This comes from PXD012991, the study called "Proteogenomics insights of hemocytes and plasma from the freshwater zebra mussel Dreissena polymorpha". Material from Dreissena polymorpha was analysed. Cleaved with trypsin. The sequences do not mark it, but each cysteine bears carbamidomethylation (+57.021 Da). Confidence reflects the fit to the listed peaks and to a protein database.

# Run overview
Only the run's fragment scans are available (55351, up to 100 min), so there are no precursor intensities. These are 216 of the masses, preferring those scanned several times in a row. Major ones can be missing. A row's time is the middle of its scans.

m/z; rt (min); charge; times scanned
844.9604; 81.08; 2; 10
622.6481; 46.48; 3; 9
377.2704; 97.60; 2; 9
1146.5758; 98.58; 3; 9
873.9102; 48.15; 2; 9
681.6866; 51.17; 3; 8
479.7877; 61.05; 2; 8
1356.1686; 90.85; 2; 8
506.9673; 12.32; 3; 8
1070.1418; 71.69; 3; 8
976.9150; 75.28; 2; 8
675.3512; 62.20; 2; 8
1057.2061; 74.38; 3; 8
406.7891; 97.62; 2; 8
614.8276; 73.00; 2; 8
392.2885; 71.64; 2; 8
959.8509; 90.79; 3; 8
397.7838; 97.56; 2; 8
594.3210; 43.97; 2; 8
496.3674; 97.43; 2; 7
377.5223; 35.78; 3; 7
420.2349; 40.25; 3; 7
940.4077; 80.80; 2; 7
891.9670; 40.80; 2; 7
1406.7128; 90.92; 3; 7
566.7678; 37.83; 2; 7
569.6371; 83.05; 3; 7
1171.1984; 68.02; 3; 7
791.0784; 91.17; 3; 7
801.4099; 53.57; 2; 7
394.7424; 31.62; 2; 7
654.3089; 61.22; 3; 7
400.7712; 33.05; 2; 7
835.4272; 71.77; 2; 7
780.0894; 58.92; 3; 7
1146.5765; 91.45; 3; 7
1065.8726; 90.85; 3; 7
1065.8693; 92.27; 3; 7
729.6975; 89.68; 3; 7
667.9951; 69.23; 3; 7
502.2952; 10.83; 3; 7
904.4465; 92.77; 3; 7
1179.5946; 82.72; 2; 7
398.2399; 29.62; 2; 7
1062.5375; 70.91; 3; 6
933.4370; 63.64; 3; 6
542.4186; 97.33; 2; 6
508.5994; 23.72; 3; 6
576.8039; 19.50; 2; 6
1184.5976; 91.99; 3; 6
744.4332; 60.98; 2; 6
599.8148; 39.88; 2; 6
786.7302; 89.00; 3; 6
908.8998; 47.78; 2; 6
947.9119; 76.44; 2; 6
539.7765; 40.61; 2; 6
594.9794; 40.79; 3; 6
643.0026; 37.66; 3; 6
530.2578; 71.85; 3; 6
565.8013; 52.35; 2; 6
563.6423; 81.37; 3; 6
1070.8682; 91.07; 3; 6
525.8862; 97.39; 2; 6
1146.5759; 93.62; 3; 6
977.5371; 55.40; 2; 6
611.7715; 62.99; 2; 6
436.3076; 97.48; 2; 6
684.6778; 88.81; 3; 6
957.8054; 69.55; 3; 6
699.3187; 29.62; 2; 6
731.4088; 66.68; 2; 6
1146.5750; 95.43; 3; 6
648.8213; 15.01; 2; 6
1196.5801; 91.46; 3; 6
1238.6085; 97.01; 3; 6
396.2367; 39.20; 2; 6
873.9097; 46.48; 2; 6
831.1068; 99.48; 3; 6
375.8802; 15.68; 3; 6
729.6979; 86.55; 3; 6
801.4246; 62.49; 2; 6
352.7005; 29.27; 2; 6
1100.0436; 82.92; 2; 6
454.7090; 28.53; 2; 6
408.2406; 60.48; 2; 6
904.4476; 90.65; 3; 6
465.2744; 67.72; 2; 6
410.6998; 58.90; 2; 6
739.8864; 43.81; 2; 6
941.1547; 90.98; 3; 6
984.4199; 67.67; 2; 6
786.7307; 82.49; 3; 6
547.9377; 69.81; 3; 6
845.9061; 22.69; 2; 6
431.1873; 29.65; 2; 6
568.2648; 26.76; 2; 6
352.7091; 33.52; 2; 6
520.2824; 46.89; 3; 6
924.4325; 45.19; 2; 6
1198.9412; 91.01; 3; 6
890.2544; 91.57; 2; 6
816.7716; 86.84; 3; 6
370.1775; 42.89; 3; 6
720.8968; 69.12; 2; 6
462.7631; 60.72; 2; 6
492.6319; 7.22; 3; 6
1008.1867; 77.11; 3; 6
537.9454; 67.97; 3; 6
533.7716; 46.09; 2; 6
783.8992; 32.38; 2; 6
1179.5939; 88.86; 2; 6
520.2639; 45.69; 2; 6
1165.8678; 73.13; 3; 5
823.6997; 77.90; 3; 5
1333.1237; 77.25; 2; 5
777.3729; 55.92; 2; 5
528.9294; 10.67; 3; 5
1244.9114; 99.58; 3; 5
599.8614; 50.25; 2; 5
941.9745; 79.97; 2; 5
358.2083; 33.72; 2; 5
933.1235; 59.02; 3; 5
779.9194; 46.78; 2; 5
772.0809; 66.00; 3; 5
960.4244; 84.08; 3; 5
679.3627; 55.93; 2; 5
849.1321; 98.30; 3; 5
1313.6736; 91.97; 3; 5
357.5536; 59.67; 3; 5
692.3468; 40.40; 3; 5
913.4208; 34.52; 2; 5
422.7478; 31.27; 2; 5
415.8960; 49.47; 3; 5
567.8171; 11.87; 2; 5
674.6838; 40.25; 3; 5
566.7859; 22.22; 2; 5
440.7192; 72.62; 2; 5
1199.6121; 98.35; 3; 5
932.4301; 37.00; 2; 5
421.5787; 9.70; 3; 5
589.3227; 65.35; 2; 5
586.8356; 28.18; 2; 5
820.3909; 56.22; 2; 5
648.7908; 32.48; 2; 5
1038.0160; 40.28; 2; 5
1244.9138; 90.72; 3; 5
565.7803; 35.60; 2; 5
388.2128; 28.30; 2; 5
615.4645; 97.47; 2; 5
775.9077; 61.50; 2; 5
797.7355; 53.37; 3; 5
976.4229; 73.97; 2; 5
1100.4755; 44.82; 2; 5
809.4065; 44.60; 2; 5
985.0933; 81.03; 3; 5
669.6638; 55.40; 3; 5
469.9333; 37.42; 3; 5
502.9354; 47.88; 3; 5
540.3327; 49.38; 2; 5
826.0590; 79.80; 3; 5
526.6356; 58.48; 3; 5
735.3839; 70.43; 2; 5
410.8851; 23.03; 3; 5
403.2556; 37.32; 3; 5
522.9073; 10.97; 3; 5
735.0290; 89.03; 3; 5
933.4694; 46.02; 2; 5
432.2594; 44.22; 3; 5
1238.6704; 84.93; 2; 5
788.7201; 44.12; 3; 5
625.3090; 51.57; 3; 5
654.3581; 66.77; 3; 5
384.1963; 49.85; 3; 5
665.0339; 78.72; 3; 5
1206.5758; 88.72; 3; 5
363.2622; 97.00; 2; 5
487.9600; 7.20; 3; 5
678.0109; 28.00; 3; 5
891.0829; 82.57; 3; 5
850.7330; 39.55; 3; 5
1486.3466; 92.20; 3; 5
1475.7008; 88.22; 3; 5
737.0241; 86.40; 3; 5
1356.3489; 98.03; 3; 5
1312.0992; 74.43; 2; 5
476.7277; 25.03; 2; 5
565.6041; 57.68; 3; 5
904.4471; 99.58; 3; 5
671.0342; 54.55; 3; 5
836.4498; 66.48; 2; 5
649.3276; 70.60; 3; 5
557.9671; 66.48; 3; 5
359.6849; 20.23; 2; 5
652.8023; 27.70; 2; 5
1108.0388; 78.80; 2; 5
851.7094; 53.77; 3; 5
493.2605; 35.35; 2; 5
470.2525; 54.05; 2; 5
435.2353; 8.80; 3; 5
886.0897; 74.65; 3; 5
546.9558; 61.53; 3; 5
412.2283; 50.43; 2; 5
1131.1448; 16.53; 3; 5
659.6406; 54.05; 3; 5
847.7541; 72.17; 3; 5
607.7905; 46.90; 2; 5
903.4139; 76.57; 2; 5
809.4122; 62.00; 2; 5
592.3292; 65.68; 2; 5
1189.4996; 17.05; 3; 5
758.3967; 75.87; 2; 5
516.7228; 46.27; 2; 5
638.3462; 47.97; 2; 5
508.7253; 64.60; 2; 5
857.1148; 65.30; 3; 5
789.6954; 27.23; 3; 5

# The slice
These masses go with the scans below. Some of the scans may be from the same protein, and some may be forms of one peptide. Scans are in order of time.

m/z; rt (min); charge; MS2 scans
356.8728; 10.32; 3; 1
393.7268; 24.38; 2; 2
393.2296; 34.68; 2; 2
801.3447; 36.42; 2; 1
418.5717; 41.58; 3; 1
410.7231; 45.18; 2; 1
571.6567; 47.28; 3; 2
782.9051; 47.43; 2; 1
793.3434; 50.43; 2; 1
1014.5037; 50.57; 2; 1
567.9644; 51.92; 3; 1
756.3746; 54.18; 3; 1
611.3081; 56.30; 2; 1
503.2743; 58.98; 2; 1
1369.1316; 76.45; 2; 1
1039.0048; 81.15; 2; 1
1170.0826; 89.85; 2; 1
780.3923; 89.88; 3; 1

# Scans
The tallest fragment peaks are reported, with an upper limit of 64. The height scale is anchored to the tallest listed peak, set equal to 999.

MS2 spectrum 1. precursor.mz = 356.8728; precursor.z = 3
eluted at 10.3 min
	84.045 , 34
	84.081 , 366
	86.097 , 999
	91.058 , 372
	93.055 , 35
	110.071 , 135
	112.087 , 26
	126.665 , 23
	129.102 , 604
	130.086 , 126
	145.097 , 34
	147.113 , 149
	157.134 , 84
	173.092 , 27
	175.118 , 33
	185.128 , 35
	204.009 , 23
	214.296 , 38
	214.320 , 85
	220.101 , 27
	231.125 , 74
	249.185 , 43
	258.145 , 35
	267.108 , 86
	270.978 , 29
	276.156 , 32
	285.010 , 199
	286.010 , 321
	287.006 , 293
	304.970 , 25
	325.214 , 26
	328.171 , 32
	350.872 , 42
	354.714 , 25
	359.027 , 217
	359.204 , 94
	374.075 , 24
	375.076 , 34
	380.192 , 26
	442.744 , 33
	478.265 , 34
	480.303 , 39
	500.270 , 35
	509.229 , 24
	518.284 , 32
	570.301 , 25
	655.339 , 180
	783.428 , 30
Candidates:
#1 IATKHELEK: firm, 99%
Protein: Dynamin-like GTPase OPA1, mitochondrial (DPMN_131210, A0A9D4H466)
Fragment annotation: y1+ (147.11); y2+ (276.16); y4+ (518.28); y5+ (655.34); y5++ (328.17); y6+ (783.43); y7++ (442.74); y8++ (478.27); b2+ (185.13); y1-H2O+ (129.10); y1-NH3+ (130.09); y2-H2O+ (258.15); y4-H2O+ (500.27); a2+ (157.13); precursor-H2O+++ (350.87); internal HEL (380.19); immonium E-H2O (84.05); immonium K-NH3 (84.08); immonium L/I (86.10); immonium H (110.07)

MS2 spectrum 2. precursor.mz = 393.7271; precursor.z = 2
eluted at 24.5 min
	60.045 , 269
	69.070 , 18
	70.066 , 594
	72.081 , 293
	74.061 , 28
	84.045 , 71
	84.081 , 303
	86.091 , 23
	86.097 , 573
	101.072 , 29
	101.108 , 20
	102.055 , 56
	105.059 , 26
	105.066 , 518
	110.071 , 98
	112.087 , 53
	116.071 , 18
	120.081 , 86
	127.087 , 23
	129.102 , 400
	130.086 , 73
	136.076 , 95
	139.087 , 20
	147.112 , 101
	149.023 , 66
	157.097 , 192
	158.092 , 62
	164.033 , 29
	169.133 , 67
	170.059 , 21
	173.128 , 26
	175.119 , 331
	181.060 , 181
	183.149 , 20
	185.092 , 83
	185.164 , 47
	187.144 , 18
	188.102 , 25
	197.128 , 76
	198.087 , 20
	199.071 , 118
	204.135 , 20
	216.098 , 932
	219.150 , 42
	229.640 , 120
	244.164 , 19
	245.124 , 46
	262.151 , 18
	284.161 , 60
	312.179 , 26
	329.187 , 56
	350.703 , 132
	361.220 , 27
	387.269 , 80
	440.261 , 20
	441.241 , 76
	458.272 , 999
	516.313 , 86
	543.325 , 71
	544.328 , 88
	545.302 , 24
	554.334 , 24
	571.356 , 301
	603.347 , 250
Candidates:
#1 SQLPVSR: firm, 99%
Protein: E1 ubiquitin-activating enzyme (DPMN_121144, A0A9D4JP70)
Fragment annotation: y1+ (175.12); y2+ (262.15); y3+ (361.22); y4+ (458.27); y4++ (229.64); y5+ (571.36); b2+ (216.10); y1-NH3+ (158.09); y2-NH3+ (245.12); y4-H2O+ (440.26); y4-NH3+ (441.24); y5-NH3+ (554.33); b2-H2O+ (198.09); b2-NH3+ (199.07); a1+ (60.05); a2+ (188.10); internal PV-CO (169.13); internal PV (197.13); internal PVS (284.16); immonium P (70.07); immonium V (72.08); immonium Q-NH3 (84.05); immonium L/I (86.10); immonium Q (101.07); immonium R-NH3 (112.09)

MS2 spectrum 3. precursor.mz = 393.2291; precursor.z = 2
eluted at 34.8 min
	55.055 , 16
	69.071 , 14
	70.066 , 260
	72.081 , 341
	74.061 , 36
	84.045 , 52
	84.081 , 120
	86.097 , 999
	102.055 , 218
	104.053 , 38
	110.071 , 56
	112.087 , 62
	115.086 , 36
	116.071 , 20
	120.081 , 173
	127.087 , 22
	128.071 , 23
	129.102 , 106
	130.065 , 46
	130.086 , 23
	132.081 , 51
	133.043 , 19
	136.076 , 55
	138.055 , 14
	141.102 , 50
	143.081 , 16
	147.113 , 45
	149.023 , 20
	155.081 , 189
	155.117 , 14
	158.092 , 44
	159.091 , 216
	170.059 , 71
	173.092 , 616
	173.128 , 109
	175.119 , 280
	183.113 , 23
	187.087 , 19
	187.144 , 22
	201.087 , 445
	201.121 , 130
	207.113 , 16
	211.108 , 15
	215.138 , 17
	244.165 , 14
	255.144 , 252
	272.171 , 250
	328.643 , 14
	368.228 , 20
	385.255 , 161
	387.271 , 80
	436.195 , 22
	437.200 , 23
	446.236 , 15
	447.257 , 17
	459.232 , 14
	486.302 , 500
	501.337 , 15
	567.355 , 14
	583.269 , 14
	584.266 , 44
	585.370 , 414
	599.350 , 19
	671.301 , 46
Candidates:
#1 AEVTLPR: firm, 98%
Protein: E1 ubiquitin-activating enzyme (DPMN_121144, A0A9D4JP70)
Fragment annotation: y1+ (175.12); y2+ (272.17); y3+ (385.26); y4+ (486.30); y5+ (585.37); b2+ (201.09); y1-NH3+ (158.09); y2-NH3+ (255.14); y3-NH3+ (368.23); y5-H2O+ (567.36); a2+ (173.09); internal VT-CO (173.13); internal VT-H2O (183.11); internal TL-CO (187.14); internal VT (201.12); internal TL (215.14); immonium P (70.07); immonium V (72.08); immonium T (74.06); immonium E-H2O (84.05); immonium L/I (86.10); immonium E (102.06); immonium R-NH3 (112.09)

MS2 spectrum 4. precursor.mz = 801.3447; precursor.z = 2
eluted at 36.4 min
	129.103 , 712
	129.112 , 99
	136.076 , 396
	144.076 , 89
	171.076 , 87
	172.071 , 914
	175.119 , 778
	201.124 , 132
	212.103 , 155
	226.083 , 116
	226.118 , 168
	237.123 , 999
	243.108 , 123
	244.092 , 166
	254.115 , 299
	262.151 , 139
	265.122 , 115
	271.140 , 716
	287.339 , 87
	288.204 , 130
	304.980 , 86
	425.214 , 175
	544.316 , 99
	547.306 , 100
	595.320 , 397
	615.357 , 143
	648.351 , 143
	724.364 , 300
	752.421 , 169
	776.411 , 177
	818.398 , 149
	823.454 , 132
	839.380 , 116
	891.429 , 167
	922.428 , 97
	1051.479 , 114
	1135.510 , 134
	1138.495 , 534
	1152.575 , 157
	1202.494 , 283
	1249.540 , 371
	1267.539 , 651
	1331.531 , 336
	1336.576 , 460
Candidates:
#1 NGVESEM[Oxidation]DEGLYSR: firm, 99%
Protein: E1 ubiquitin-activating enzyme (DPMN_121144, A0A9D4JP70)
Fragment annotation: y1+ (175.12); y2+ (262.15); y3+ (425.21); y5+ (595.32); y6+ (724.36); y7+ (839.38); y10+ (1202.49); y11+ (1331.53); b2+ (172.07); b3+ (271.14); y8-CH4SO+ (922.43); y10-CH4SO+ (1138.50); y11-CH4SO+ (1267.54); b3-NH3+ (254.12); a2+ (144.08); immonium R (129.11); immonium Y (136.08)

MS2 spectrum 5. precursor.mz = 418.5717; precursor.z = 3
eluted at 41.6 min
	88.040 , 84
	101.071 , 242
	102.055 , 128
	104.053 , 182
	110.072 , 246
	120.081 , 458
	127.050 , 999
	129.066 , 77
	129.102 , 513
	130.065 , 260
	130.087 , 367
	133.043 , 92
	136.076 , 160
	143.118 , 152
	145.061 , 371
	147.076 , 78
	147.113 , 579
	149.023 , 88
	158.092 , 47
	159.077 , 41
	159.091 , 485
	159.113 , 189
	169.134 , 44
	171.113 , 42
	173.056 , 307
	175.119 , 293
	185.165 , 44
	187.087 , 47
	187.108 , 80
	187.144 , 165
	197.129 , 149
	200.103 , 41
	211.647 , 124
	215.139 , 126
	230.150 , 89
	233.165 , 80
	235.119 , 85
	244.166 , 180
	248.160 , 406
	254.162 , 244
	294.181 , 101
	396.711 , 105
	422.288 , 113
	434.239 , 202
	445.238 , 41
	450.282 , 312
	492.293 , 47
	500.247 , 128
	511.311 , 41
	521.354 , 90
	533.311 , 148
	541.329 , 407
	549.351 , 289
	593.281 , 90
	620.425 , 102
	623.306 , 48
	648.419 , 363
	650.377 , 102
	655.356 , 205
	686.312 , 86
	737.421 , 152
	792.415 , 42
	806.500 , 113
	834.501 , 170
Candidates:
#1 GDPRPVVVWTK: firm, 99%
Protein: Uncharacterized protein (DPMN_193791, A0A9D3Y3Z6)
Fragment annotation: y1+ (147.11); y2+ (248.16); y3+ (434.24); y4+ (533.31); y9++ (541.33); b2+ (173.06); y1-H2O+ (129.10); y1-NH3+ (130.09); y2-H2O+ (230.15); a2+ (145.06); internal PRPV (450.28); internal PRPVV (549.35); internal PRPVVV (648.42); immonium D (88.04); immonium W (159.09)

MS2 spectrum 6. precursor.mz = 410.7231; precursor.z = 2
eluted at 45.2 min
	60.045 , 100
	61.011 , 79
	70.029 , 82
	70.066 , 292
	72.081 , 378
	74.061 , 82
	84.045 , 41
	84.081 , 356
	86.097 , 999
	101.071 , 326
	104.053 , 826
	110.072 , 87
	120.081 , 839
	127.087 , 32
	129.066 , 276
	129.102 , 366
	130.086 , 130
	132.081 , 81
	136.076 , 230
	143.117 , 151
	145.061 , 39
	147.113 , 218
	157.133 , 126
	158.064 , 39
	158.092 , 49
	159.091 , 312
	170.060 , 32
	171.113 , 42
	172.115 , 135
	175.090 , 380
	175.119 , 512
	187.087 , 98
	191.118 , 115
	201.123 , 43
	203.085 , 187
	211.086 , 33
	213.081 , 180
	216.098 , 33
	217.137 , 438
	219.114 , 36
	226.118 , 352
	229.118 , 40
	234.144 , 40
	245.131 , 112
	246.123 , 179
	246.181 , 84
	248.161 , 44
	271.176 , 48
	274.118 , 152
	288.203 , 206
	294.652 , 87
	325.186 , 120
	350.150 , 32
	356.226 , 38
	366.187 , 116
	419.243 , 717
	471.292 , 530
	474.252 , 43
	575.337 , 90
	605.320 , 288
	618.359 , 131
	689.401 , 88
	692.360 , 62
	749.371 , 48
Candidates:
#1 MAFPQVK: firm, 98%
Protein: Uncharacterized protein (DPMN_023049, A0A9D4RAD6)
Fragment annotation: y1+ (147.11); y2+ (246.18); y4+ (471.29); y5+ (618.36); y6+ (689.40); b2+ (203.09); b3+ (350.15); y1-H2O+ (129.10); y1-NH3+ (130.09); y3-H2O+ (356.23); a2+ (175.09); internal PQV (325.19); immonium P (70.07); immonium V (72.08); immonium Q-NH3 (84.05); immonium K-NH3 (84.08); immonium Q (101.07); immonium M (104.05); immonium F (120.08)

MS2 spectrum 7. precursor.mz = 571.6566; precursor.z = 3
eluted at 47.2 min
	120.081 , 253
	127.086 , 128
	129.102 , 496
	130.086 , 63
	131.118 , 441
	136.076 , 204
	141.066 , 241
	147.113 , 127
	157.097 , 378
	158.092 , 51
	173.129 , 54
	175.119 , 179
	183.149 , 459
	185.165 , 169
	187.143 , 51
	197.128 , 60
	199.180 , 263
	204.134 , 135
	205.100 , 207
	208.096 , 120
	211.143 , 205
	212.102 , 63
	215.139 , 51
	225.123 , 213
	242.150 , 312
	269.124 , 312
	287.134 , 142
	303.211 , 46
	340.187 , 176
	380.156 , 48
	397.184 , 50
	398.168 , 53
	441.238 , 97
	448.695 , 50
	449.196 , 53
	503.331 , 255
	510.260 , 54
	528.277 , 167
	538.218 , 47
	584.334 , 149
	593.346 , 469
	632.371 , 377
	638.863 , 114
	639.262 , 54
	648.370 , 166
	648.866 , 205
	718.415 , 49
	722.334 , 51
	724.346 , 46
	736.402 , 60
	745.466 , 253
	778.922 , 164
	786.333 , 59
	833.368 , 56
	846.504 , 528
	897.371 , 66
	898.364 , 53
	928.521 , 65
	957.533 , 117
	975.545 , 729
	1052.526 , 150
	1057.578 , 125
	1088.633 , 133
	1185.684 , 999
Candidates:
#1 LQGTQPIETLETVRK: firm, 99%
Protein: E1 ubiquitin-activating enzyme (DPMN_121144, A0A9D4JP70)
Fragment annotation: y1+ (147.11); y2+ (303.21); y4+ (503.33); y5+ (632.37); y7+ (846.50); y8+ (975.55); y9+ (1088.63); y10+ (1185.68); y10++ (593.35); y13++ (736.40); b2+ (242.15); b5+ (528.28); y1-H2O+ (129.10); y1-NH3+ (130.09); y8-H2O+ (957.53); y10-H2O++ (584.33); y11-H2O++ (648.37); y11-NH3++ (648.87); b2-NH3+ (225.12); internal PI-CO (183.15); internal TL-CO (187.14); internal TL-H2O (197.13); internal PI (211.14); internal TL (215.14); internal QGT-H2O (269.12); internal QGT (287.13); internal PIE (340.19); internal PIET (441.24)

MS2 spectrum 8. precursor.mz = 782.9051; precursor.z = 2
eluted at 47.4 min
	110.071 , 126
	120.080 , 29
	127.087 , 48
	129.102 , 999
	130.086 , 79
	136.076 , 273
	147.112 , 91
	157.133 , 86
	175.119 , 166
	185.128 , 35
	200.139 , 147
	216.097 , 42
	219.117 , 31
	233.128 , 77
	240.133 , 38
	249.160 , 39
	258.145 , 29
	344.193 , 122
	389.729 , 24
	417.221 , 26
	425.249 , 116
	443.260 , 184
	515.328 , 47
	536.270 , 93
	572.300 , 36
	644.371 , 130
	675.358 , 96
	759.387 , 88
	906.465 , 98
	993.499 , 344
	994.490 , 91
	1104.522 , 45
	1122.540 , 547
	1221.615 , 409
Candidates:
#1 SGAKVESFDENLIR: firm, 99%
Protein: E1 ubiquitin-activating enzyme (DPMN_121144, A0A9D4JP70)
Fragment annotation: y1+ (175.12); y4+ (515.33); y5+ (644.37); y7+ (906.47); y8+ (993.50); y9+ (1122.54); y10+ (1221.62); y11++ (675.36); b3+ (216.10); b4+ (344.19); b5+ (443.26); b6+ (572.30); y9-H2O+ (1104.52); b5-H2O+ (425.25); internal AK (200.14); immonium F (120.08)

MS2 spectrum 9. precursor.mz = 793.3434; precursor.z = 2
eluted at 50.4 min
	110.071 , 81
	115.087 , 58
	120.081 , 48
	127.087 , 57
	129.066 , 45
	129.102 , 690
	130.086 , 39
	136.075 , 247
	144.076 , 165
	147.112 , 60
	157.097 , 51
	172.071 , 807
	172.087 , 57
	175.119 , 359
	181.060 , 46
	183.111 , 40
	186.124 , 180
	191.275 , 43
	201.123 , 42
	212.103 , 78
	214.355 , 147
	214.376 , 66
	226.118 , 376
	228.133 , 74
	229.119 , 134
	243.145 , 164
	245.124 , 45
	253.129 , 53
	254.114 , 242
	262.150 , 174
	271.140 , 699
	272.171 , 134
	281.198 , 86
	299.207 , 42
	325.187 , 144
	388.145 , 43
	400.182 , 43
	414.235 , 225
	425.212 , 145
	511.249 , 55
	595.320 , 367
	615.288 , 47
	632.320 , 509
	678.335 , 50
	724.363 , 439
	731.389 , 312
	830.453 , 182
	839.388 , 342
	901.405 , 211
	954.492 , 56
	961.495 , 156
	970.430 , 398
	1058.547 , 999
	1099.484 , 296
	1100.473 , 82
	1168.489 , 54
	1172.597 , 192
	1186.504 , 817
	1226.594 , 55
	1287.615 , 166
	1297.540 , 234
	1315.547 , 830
Compared with scan 4, this peptide measures about 16.00 Da lighter. Recurring here: scan 4's b2+, b3+, y1+, y2+, y3+, y5+, y6+ and y7+. Shifted by that mass: scan 4's y10+ to 1186.50, y11+ to 1315.55.
Candidates:
#1 NGVESEMDEGLYSR: firm, 99%
Protein: E1 ubiquitin-activating enzyme (DPMN_121144, A0A9D4JP70)
Fragment annotation: y1+ (175.12); y2+ (262.15); y3+ (425.21); y5+ (595.32); y6+ (724.36); y7+ (839.39); y8+ (970.43); y10+ (1186.50); y11+ (1315.55); b2+ (172.07); b3+ (271.14); b4+ (400.18); y2-NH3+ (245.12); y10-H2O+ (1168.49); y11-H2O+ (1297.54); b3-H2O+ (253.13); b3-NH3+ (254.11); a2+ (144.08); a3+ (243.15); internal GV-CO (129.10); internal GV (157.10); internal VE-CO (201.12); internal VE (229.12); immonium Y (136.08)

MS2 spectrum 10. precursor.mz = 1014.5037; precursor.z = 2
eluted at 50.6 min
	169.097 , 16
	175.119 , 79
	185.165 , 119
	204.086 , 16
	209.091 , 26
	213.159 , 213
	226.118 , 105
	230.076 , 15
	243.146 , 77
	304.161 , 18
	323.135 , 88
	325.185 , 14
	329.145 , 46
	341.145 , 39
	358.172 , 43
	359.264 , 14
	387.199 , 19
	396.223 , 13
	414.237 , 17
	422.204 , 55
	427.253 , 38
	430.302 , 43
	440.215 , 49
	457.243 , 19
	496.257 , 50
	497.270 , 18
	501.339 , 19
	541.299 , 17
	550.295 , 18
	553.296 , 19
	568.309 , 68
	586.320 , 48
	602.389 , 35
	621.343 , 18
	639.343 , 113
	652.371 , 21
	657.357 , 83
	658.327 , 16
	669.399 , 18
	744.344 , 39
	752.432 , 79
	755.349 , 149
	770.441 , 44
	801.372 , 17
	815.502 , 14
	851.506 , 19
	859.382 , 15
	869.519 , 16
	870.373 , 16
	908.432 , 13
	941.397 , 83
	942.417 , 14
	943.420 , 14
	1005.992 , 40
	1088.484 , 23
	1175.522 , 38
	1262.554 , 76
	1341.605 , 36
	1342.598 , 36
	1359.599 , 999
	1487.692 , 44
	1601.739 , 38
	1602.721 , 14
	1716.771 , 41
Candidates:
#1 VLVDNKPSSFADCVSYAR: good, 90%
Protein: E1 ubiquitin-activating enzyme (DPMN_121144, A0A9D4JP70)
Fragment annotation: y1+ (175.12); y4+ (496.26); y6+ (755.35); y7+ (870.37); y8+ (941.40); y9+ (1088.48); y10+ (1175.52); y11+ (1262.55); y12+ (1359.60); y13+ (1487.69); y13++ (744.34); y14+ (1601.74); y14++ (801.37); y15+ (1716.77); y16++ (908.43); b2+ (213.16); b4+ (427.25); b5+ (541.30); b6+ (669.40); y12-H2O+ (1341.61); y12-NH3+ (1342.60); b6-NH3+ (652.37); b15-NH3+ (1602.72); a2+ (185.17); precursor-NH3++ (1005.99); internal DN (230.08); internal NK (243.15); internal VDN (329.15); internal DNK (358.17); internal VDNK (457.24)

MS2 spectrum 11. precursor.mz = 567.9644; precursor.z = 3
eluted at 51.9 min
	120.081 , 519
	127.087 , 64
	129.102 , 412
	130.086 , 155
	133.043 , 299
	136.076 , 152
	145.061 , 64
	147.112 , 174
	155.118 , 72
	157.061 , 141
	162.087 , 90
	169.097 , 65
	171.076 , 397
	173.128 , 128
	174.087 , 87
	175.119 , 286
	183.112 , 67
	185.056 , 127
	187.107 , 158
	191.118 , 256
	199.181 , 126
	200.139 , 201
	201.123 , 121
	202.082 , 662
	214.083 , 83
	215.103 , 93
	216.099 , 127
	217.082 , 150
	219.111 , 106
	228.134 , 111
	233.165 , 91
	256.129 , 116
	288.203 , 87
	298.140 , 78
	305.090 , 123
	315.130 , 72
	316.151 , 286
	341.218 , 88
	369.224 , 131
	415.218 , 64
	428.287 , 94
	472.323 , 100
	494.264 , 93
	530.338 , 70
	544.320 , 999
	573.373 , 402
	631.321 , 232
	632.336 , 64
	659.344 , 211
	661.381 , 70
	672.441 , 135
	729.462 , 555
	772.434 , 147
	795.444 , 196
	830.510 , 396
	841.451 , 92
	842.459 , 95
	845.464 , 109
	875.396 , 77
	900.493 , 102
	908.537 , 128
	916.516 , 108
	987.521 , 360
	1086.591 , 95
Candidates:
#1 SNVTDVVSQIDPSGKR: firm, 99%
Protein: Dynamin-like GTPase OPA1, mitochondrial (DPMN_131210, A0A9D4H466)
Fragment annotation: y1+ (175.12); y5+ (544.32); y6+ (659.34); y7+ (772.43); y8+ (900.49); y9+ (987.52); y9++ (494.26); y10+ (1086.59); b2+ (202.08); b2-NH3+ (185.06); a2+ (174.09); internal VTD-H2O (298.14); internal VTD (316.15); internal VTDV (415.22)

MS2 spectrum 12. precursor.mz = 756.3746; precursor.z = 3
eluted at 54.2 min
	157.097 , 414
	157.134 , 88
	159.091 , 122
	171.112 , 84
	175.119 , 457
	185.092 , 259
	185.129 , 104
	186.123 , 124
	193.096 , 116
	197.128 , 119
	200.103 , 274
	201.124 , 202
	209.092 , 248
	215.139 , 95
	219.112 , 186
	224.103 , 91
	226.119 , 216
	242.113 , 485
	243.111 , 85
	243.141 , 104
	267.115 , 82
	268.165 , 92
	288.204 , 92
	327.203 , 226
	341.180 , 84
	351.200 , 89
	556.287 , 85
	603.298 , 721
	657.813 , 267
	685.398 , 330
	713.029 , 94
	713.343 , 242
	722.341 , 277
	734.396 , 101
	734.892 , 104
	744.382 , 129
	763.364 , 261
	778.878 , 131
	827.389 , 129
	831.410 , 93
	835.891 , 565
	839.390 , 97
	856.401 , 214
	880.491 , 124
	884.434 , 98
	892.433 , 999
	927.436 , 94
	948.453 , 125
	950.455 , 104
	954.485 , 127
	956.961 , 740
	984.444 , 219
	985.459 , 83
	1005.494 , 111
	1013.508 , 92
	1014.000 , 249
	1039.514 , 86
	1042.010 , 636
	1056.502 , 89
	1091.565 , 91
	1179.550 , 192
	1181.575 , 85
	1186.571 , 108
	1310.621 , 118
Candidates:
#1 SPGLELNLEPVRDEDAGHYR: firm, 99%
Protein: Uncharacterized protein (DPMN_193791, A0A9D3Y3Z6)
Fragment annotation: y1+ (175.12); y5+ (603.30); y11++ (657.81); y12++ (722.34); y13++ (778.88); y14++ (835.89); y15++ (892.43); y16++ (956.96); y17++ (1013.51); y18++ (1042.01); b2+ (185.09); b3+ (242.11); y14-NH3++ (827.39); y16-NH3++ (948.45); b3-H2O+ (224.10); a2+ (157.10); internal GL (171.11); internal PV (197.13); internal PGL (268.17)

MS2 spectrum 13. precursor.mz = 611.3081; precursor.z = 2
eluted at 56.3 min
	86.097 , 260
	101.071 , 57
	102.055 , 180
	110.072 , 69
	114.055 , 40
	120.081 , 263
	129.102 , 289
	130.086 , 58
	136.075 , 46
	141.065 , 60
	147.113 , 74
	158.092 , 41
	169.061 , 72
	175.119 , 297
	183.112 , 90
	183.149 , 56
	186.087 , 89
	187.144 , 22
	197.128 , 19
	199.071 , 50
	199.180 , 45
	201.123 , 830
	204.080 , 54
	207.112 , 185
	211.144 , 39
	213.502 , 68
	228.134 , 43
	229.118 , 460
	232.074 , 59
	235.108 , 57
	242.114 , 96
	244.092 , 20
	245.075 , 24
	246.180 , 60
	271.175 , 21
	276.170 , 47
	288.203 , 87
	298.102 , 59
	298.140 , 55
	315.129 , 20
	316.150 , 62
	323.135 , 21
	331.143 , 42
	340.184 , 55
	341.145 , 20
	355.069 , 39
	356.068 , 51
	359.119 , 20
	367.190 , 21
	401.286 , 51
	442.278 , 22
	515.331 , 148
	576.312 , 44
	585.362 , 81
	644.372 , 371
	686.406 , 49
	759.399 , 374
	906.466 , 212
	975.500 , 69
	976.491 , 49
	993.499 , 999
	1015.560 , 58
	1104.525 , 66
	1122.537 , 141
Against scan 8, this peptide measures about 343.19 Da lighter. Recurring here: scan 8's y1+, y4+, y5+, y7+, y8+ and y9+.
Candidates:
#1 VESFDENLIR: firm, 99%
Protein: E1 ubiquitin-activating enzyme (DPMN_121144, A0A9D4JP70)
Fragment annotation: y1+ (175.12); y2+ (288.20); y3+ (401.29); y4+ (515.33); y5+ (644.37); y6+ (759.40); y7+ (906.47); y8+ (993.50); y9+ (1122.54); b2+ (229.12); b3+ (316.15); y1-NH3+ (158.09); y2-NH3+ (271.18); y9-H2O+ (1104.53); b3-H2O+ (298.14); a2+ (201.12); internal SF-CO (207.11); internal NL (228.13); internal SF (235.11); internal EN (244.09); internal DE (245.08); internal DEN (359.12); immonium L/I (86.10); immonium E (102.06); immonium F (120.08)
Likely also present: ANEAGVFKSEITPIEVK (3+), giving y1+ (147.11); b2+ (186.09); y2+ (246.18); b3+ (315.13); y5+ (585.36); y6+ (686.41); y9+ (1015.56)

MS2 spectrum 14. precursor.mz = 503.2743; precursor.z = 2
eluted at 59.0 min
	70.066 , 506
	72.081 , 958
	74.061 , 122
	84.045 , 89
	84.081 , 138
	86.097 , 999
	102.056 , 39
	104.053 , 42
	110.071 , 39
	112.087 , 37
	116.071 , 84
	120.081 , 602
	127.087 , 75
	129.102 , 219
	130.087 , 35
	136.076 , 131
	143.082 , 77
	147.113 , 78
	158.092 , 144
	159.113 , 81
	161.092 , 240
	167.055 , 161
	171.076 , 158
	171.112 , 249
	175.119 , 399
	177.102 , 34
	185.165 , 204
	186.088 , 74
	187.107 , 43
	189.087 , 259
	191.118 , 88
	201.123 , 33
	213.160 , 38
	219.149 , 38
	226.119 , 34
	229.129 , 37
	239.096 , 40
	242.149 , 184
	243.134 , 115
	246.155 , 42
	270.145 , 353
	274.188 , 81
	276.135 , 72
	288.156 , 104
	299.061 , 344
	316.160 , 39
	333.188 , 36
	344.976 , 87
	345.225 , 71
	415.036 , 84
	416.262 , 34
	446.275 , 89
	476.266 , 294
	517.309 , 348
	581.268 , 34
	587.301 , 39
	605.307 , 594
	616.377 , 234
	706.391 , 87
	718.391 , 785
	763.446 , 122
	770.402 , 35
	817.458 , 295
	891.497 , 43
Candidates:
#1 TSVLEMVAR: firm, 99%
Protein: Dynamin-like GTPase OPA1, mitochondrial (DPMN_131210, A0A9D4H466)
Fragment annotation: y1+ (175.12); y2+ (246.16); y3+ (345.23); y4+ (476.27); y5+ (605.31); y6+ (718.39); y7+ (817.46); b2+ (189.09); b3+ (288.16); y1-NH3+ (158.09); y2-NH3+ (229.13); y5-H2O+ (587.30); b2-H2O+ (171.08); b3-H2O+ (270.15); a1+ (74.06); a2+ (161.09); internal SV-CO (159.11); internal VA (171.11); internal VL-CO (185.17); internal SV (187.11); internal VL (213.16); internal LE (243.13); immonium V (72.08); immonium E-H2O (84.05); immonium L/I (86.10); immonium E (102.06); immonium M (104.05); immonium R-NH3 (112.09)

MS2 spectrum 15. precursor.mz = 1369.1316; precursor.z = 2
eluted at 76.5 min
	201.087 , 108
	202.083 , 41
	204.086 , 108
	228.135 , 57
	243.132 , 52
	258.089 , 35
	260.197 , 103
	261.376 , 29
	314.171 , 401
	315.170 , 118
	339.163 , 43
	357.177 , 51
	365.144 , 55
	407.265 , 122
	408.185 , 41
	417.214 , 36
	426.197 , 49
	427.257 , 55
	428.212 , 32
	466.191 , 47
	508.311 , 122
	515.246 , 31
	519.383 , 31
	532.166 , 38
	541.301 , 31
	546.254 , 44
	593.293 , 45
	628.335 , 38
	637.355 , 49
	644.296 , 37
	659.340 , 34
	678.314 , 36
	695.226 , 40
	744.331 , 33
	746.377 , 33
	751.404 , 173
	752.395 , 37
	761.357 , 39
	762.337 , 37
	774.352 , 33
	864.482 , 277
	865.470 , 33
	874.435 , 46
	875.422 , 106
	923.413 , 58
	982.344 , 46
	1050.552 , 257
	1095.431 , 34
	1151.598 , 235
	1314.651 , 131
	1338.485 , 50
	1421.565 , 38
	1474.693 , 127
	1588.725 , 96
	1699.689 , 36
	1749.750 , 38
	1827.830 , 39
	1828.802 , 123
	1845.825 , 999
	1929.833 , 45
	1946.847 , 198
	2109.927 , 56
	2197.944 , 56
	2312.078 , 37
Candidates:
#1 LAELNSYTPCNCYTGELNETFLK: firm, 99%
Protein: E1 ubiquitin-activating enzyme (DPMN_121144, A0A9D4JP70)
Fragment annotation: y2+ (260.20); y3+ (407.27); y4+ (508.31); y5+ (637.36); y6+ (751.40); y7+ (864.48); y9+ (1050.55); y10+ (1151.60); y11+ (1314.65); y12+ (1474.69); y13+ (1588.73); y15+ (1845.83); y15++ (923.41); y16+ (1946.85); y17+ (2109.93); b3+ (314.17); b4+ (427.26); b5+ (541.30); b6+ (628.34); y15-H2O+ (1827.83); y15-NH3+ (1828.80); y16-NH3+ (1929.83); b8-H2O+ (874.44); b8-NH3+ (875.42); internal AE (201.09); internal NS (202.08); internal LN (228.14); internal EL (243.13); internal PC (258.09); internal LNS (315.17); internal ELN (357.18); internal NSY (365.14); internal AELN (428.21); internal NSYT (466.19); internal PCNC (532.17); internal PCNCY (695.23)

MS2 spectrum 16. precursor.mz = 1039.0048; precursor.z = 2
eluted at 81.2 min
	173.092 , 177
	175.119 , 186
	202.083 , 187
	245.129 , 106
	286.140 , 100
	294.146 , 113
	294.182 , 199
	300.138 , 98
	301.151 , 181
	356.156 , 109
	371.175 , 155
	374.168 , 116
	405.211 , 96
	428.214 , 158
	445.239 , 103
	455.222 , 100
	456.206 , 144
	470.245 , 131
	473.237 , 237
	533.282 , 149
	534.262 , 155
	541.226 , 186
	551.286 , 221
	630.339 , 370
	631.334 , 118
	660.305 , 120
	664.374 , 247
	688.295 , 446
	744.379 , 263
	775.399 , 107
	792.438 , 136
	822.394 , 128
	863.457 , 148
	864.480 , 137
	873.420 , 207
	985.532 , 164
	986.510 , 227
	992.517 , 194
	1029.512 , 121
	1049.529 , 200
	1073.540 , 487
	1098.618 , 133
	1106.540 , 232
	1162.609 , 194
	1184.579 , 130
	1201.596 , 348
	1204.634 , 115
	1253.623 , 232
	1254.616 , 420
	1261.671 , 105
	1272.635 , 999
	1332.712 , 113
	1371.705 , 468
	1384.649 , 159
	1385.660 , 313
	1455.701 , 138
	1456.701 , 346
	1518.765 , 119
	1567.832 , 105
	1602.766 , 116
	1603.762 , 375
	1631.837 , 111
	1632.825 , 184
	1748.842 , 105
Candidates:
#1 GDLCPMAAVIGGITAQEVM[Oxidation]K: good, 90%
Protein: E1 ubiquitin-activating enzyme (DPMN_121144, A0A9D4JP70)
Fragment annotation: y2+ (294.15); y7+ (822.39); y9+ (992.52); y10+ (1049.53); y11+ (1162.61); y12+ (1261.67); y12++ (631.33); y13+ (1332.71); y16+ (1631.84); b3+ (286.14); y10-CH4SO+ (985.53); y16-CH4SO+ (1567.83)

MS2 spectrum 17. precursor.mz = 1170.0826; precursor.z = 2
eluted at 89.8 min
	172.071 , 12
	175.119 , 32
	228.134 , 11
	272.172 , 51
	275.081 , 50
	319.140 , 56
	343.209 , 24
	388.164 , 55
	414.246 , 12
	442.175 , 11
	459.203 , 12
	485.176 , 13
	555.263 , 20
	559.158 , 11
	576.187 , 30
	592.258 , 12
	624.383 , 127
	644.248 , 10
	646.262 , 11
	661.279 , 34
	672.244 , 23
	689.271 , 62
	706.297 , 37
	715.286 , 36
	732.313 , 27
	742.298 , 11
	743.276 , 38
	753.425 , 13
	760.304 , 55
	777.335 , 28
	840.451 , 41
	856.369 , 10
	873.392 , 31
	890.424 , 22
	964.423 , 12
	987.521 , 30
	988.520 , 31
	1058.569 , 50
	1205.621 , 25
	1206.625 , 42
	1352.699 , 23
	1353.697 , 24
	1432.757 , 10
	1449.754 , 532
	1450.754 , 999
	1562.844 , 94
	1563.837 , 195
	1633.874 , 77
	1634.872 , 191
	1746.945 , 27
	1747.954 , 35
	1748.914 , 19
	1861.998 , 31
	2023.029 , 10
Candidates:
#1 NGFCNLALPFFAFSEPIAAPR: firm, 99%
Protein: E1 ubiquitin-activating enzyme (DPMN_121144, A0A9D4JP70)
Fragment annotation: y1+ (175.12); y2+ (272.17); y3+ (343.21); y4+ (414.25); y6+ (624.38); y7+ (753.43); y8+ (840.45); y9+ (987.52); y10+ (1058.57); y11+ (1205.62); y12+ (1352.70); y13+ (1449.75); y14+ (1562.84); y15+ (1633.87); y16+ (1746.95); b2+ (172.07); b3+ (319.14); b6+ (706.30); b7+ (777.34); b8+ (890.42); b5-NH3+ (576.19); b6-NH3+ (689.27); b7-NH3+ (760.30); b8-NH3+ (873.39); internal NL (228.13); internal CN (275.08); internal CNL (388.16); internal CNLA (459.20); y9+ isotope (988.52); y12+ isotope (1353.70); y16+ isotope (1747.95)

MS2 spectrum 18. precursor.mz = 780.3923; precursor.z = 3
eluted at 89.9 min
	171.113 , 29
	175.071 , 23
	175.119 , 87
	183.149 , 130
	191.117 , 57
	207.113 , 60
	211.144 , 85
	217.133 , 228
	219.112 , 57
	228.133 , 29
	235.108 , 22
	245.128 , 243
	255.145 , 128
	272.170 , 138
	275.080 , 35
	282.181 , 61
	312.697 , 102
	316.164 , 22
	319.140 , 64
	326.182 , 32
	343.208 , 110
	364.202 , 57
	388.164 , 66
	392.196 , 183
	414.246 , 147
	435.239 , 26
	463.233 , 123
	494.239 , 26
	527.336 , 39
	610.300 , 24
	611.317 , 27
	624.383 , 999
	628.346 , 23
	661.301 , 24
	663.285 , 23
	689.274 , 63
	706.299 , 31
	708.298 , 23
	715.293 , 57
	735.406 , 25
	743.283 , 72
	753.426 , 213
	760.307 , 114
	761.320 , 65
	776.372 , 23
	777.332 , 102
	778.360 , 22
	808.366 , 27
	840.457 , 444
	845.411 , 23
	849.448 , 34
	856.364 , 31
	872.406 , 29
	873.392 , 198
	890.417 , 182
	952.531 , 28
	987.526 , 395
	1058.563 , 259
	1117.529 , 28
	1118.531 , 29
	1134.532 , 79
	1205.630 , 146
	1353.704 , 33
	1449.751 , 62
The same neutral mass as scan 17, in a different charge state and at about the same time. Shared peaks include that scan's y4+, y6+, y7+, y8+, y9+, y10+, y11+ and y13+.
Candidates:
#1 NGFCNLALPFFAFSEPIAAPR: firm, 99%
Protein: E1 ubiquitin-activating enzyme (DPMN_121144, A0A9D4JP70)
Fragment annotation: y1+ (175.12); y2+ (272.17); y3+ (343.21); y4+ (414.25); y6+ (624.38); y6++ (312.70); y7+ (753.43); y8+ (840.46); y9+ (987.53); y10+ (1058.56); y11+ (1205.63); y13+ (1449.75); b3+ (319.14); b6+ (706.30); b7+ (777.33); b8+ (890.42); b10+ (1134.53); y2-NH3+ (255.15); y3-NH3+ (326.18); b6-NH3+ (689.27); b7-NH3+ (760.31); b8-H2O+ (872.41); b8-NH3+ (873.39); internal LP-CO (183.15); internal FA-CO (191.12); internal FS-CO (207.11); internal LP (211.14); internal PF-CO (217.13); internal FA (219.11); internal NL (228.13); internal FS (235.11); internal PF (245.13); internal CN (275.08); internal ALP (282.18); internal CNL (388.16); internal PFF (392.20); internal PFFA (463.23); internal PFFAF (610.30)

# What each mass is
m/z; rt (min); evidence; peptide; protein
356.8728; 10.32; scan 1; IATKHELEK; Dynamin-like GTPase OPA1, mitochondrial (A0A9D4H466)
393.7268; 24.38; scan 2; SQLPVSR; E1 ubiquitin-activating enzyme (A0A9D4JP70)
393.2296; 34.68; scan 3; AEVTLPR; E1 ubiquitin-activating enzyme (A0A9D4JP70)
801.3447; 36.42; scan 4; NGVESEM[Oxidation]DEGLYSR; E1 ubiquitin-activating enzyme (A0A9D4JP70)
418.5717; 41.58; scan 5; GDPRPVVVWTK; Uncharacterized protein (A0A9D3Y3Z6)
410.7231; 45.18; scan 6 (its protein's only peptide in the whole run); MAFPQVK; Uncharacterized protein (A0A9D4RAD6) (rests on one peptide)
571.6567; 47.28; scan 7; LQGTQPIETLETVRK; E1 ubiquitin-activating enzyme (A0A9D4JP70)
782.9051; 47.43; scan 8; SGAKVESFDENLIR; E1 ubiquitin-activating enzyme (A0A9D4JP70)
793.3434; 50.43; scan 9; NGVESEMDEGLYSR; E1 ubiquitin-activating enzyme (A0A9D4JP70)
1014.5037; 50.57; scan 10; VLVDNKPSSFADCVSYAR; E1 ubiquitin-activating enzyme (A0A9D4JP70)
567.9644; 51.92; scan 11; SNVTDVVSQIDPSGKR; Dynamin-like GTPase OPA1, mitochondrial (A0A9D4H466)
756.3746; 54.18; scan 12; SPGLELNLEPVRDEDAGHYR; Uncharacterized protein (A0A9D3Y3Z6)
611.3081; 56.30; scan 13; VESFDENLIR; E1 ubiquitin-activating enzyme (A0A9D4JP70)
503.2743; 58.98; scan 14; TSVLEMVAR; Dynamin-like GTPase OPA1, mitochondrial (A0A9D4H466)
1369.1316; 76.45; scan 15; LAELNSYTPCNCYTGELNETFLK; E1 ubiquitin-activating enzyme (A0A9D4JP70)
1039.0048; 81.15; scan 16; GDLCPMAAVIGGITAQEVM[Oxidation]K; E1 ubiquitin-activating enzyme (A0A9D4JP70)
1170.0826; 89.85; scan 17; NGFCNLALPFFAFSEPIAAPR; E1 ubiquitin-activating enzyme (A0A9D4JP70)
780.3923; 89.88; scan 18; NGFCNLALPFFAFSEPIAAPR; E1 ubiquitin-activating enzyme (A0A9D4JP70)

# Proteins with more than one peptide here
- Scans 1, 11 and 14: 3 peptides of Dynamin-like GTPase OPA1, mitochondrial (DPMN_131210, A0A9D4H466). These scans cover residues 364-372, 508-523 and 853-861 of its 1024 residues.
- Scans 2, 3, 4, 7, 8, 9, 10, 13, 15, 16, 17 and 18: 10 peptides of E1 ubiquitin-activating enzyme (DPMN_121144, A0A9D4JP70). These scans cover residues 37-50, 121-150, 337-343, 362-375, 383-402, 671-703 and 919-939 of its 1047 residues.
- Scans 5 and 12: 2 peptides of Uncharacterized protein (DPMN_193791, A0A9D3Y3Z6). These scans cover residues 137-156 and 408-418 of its 674 residues.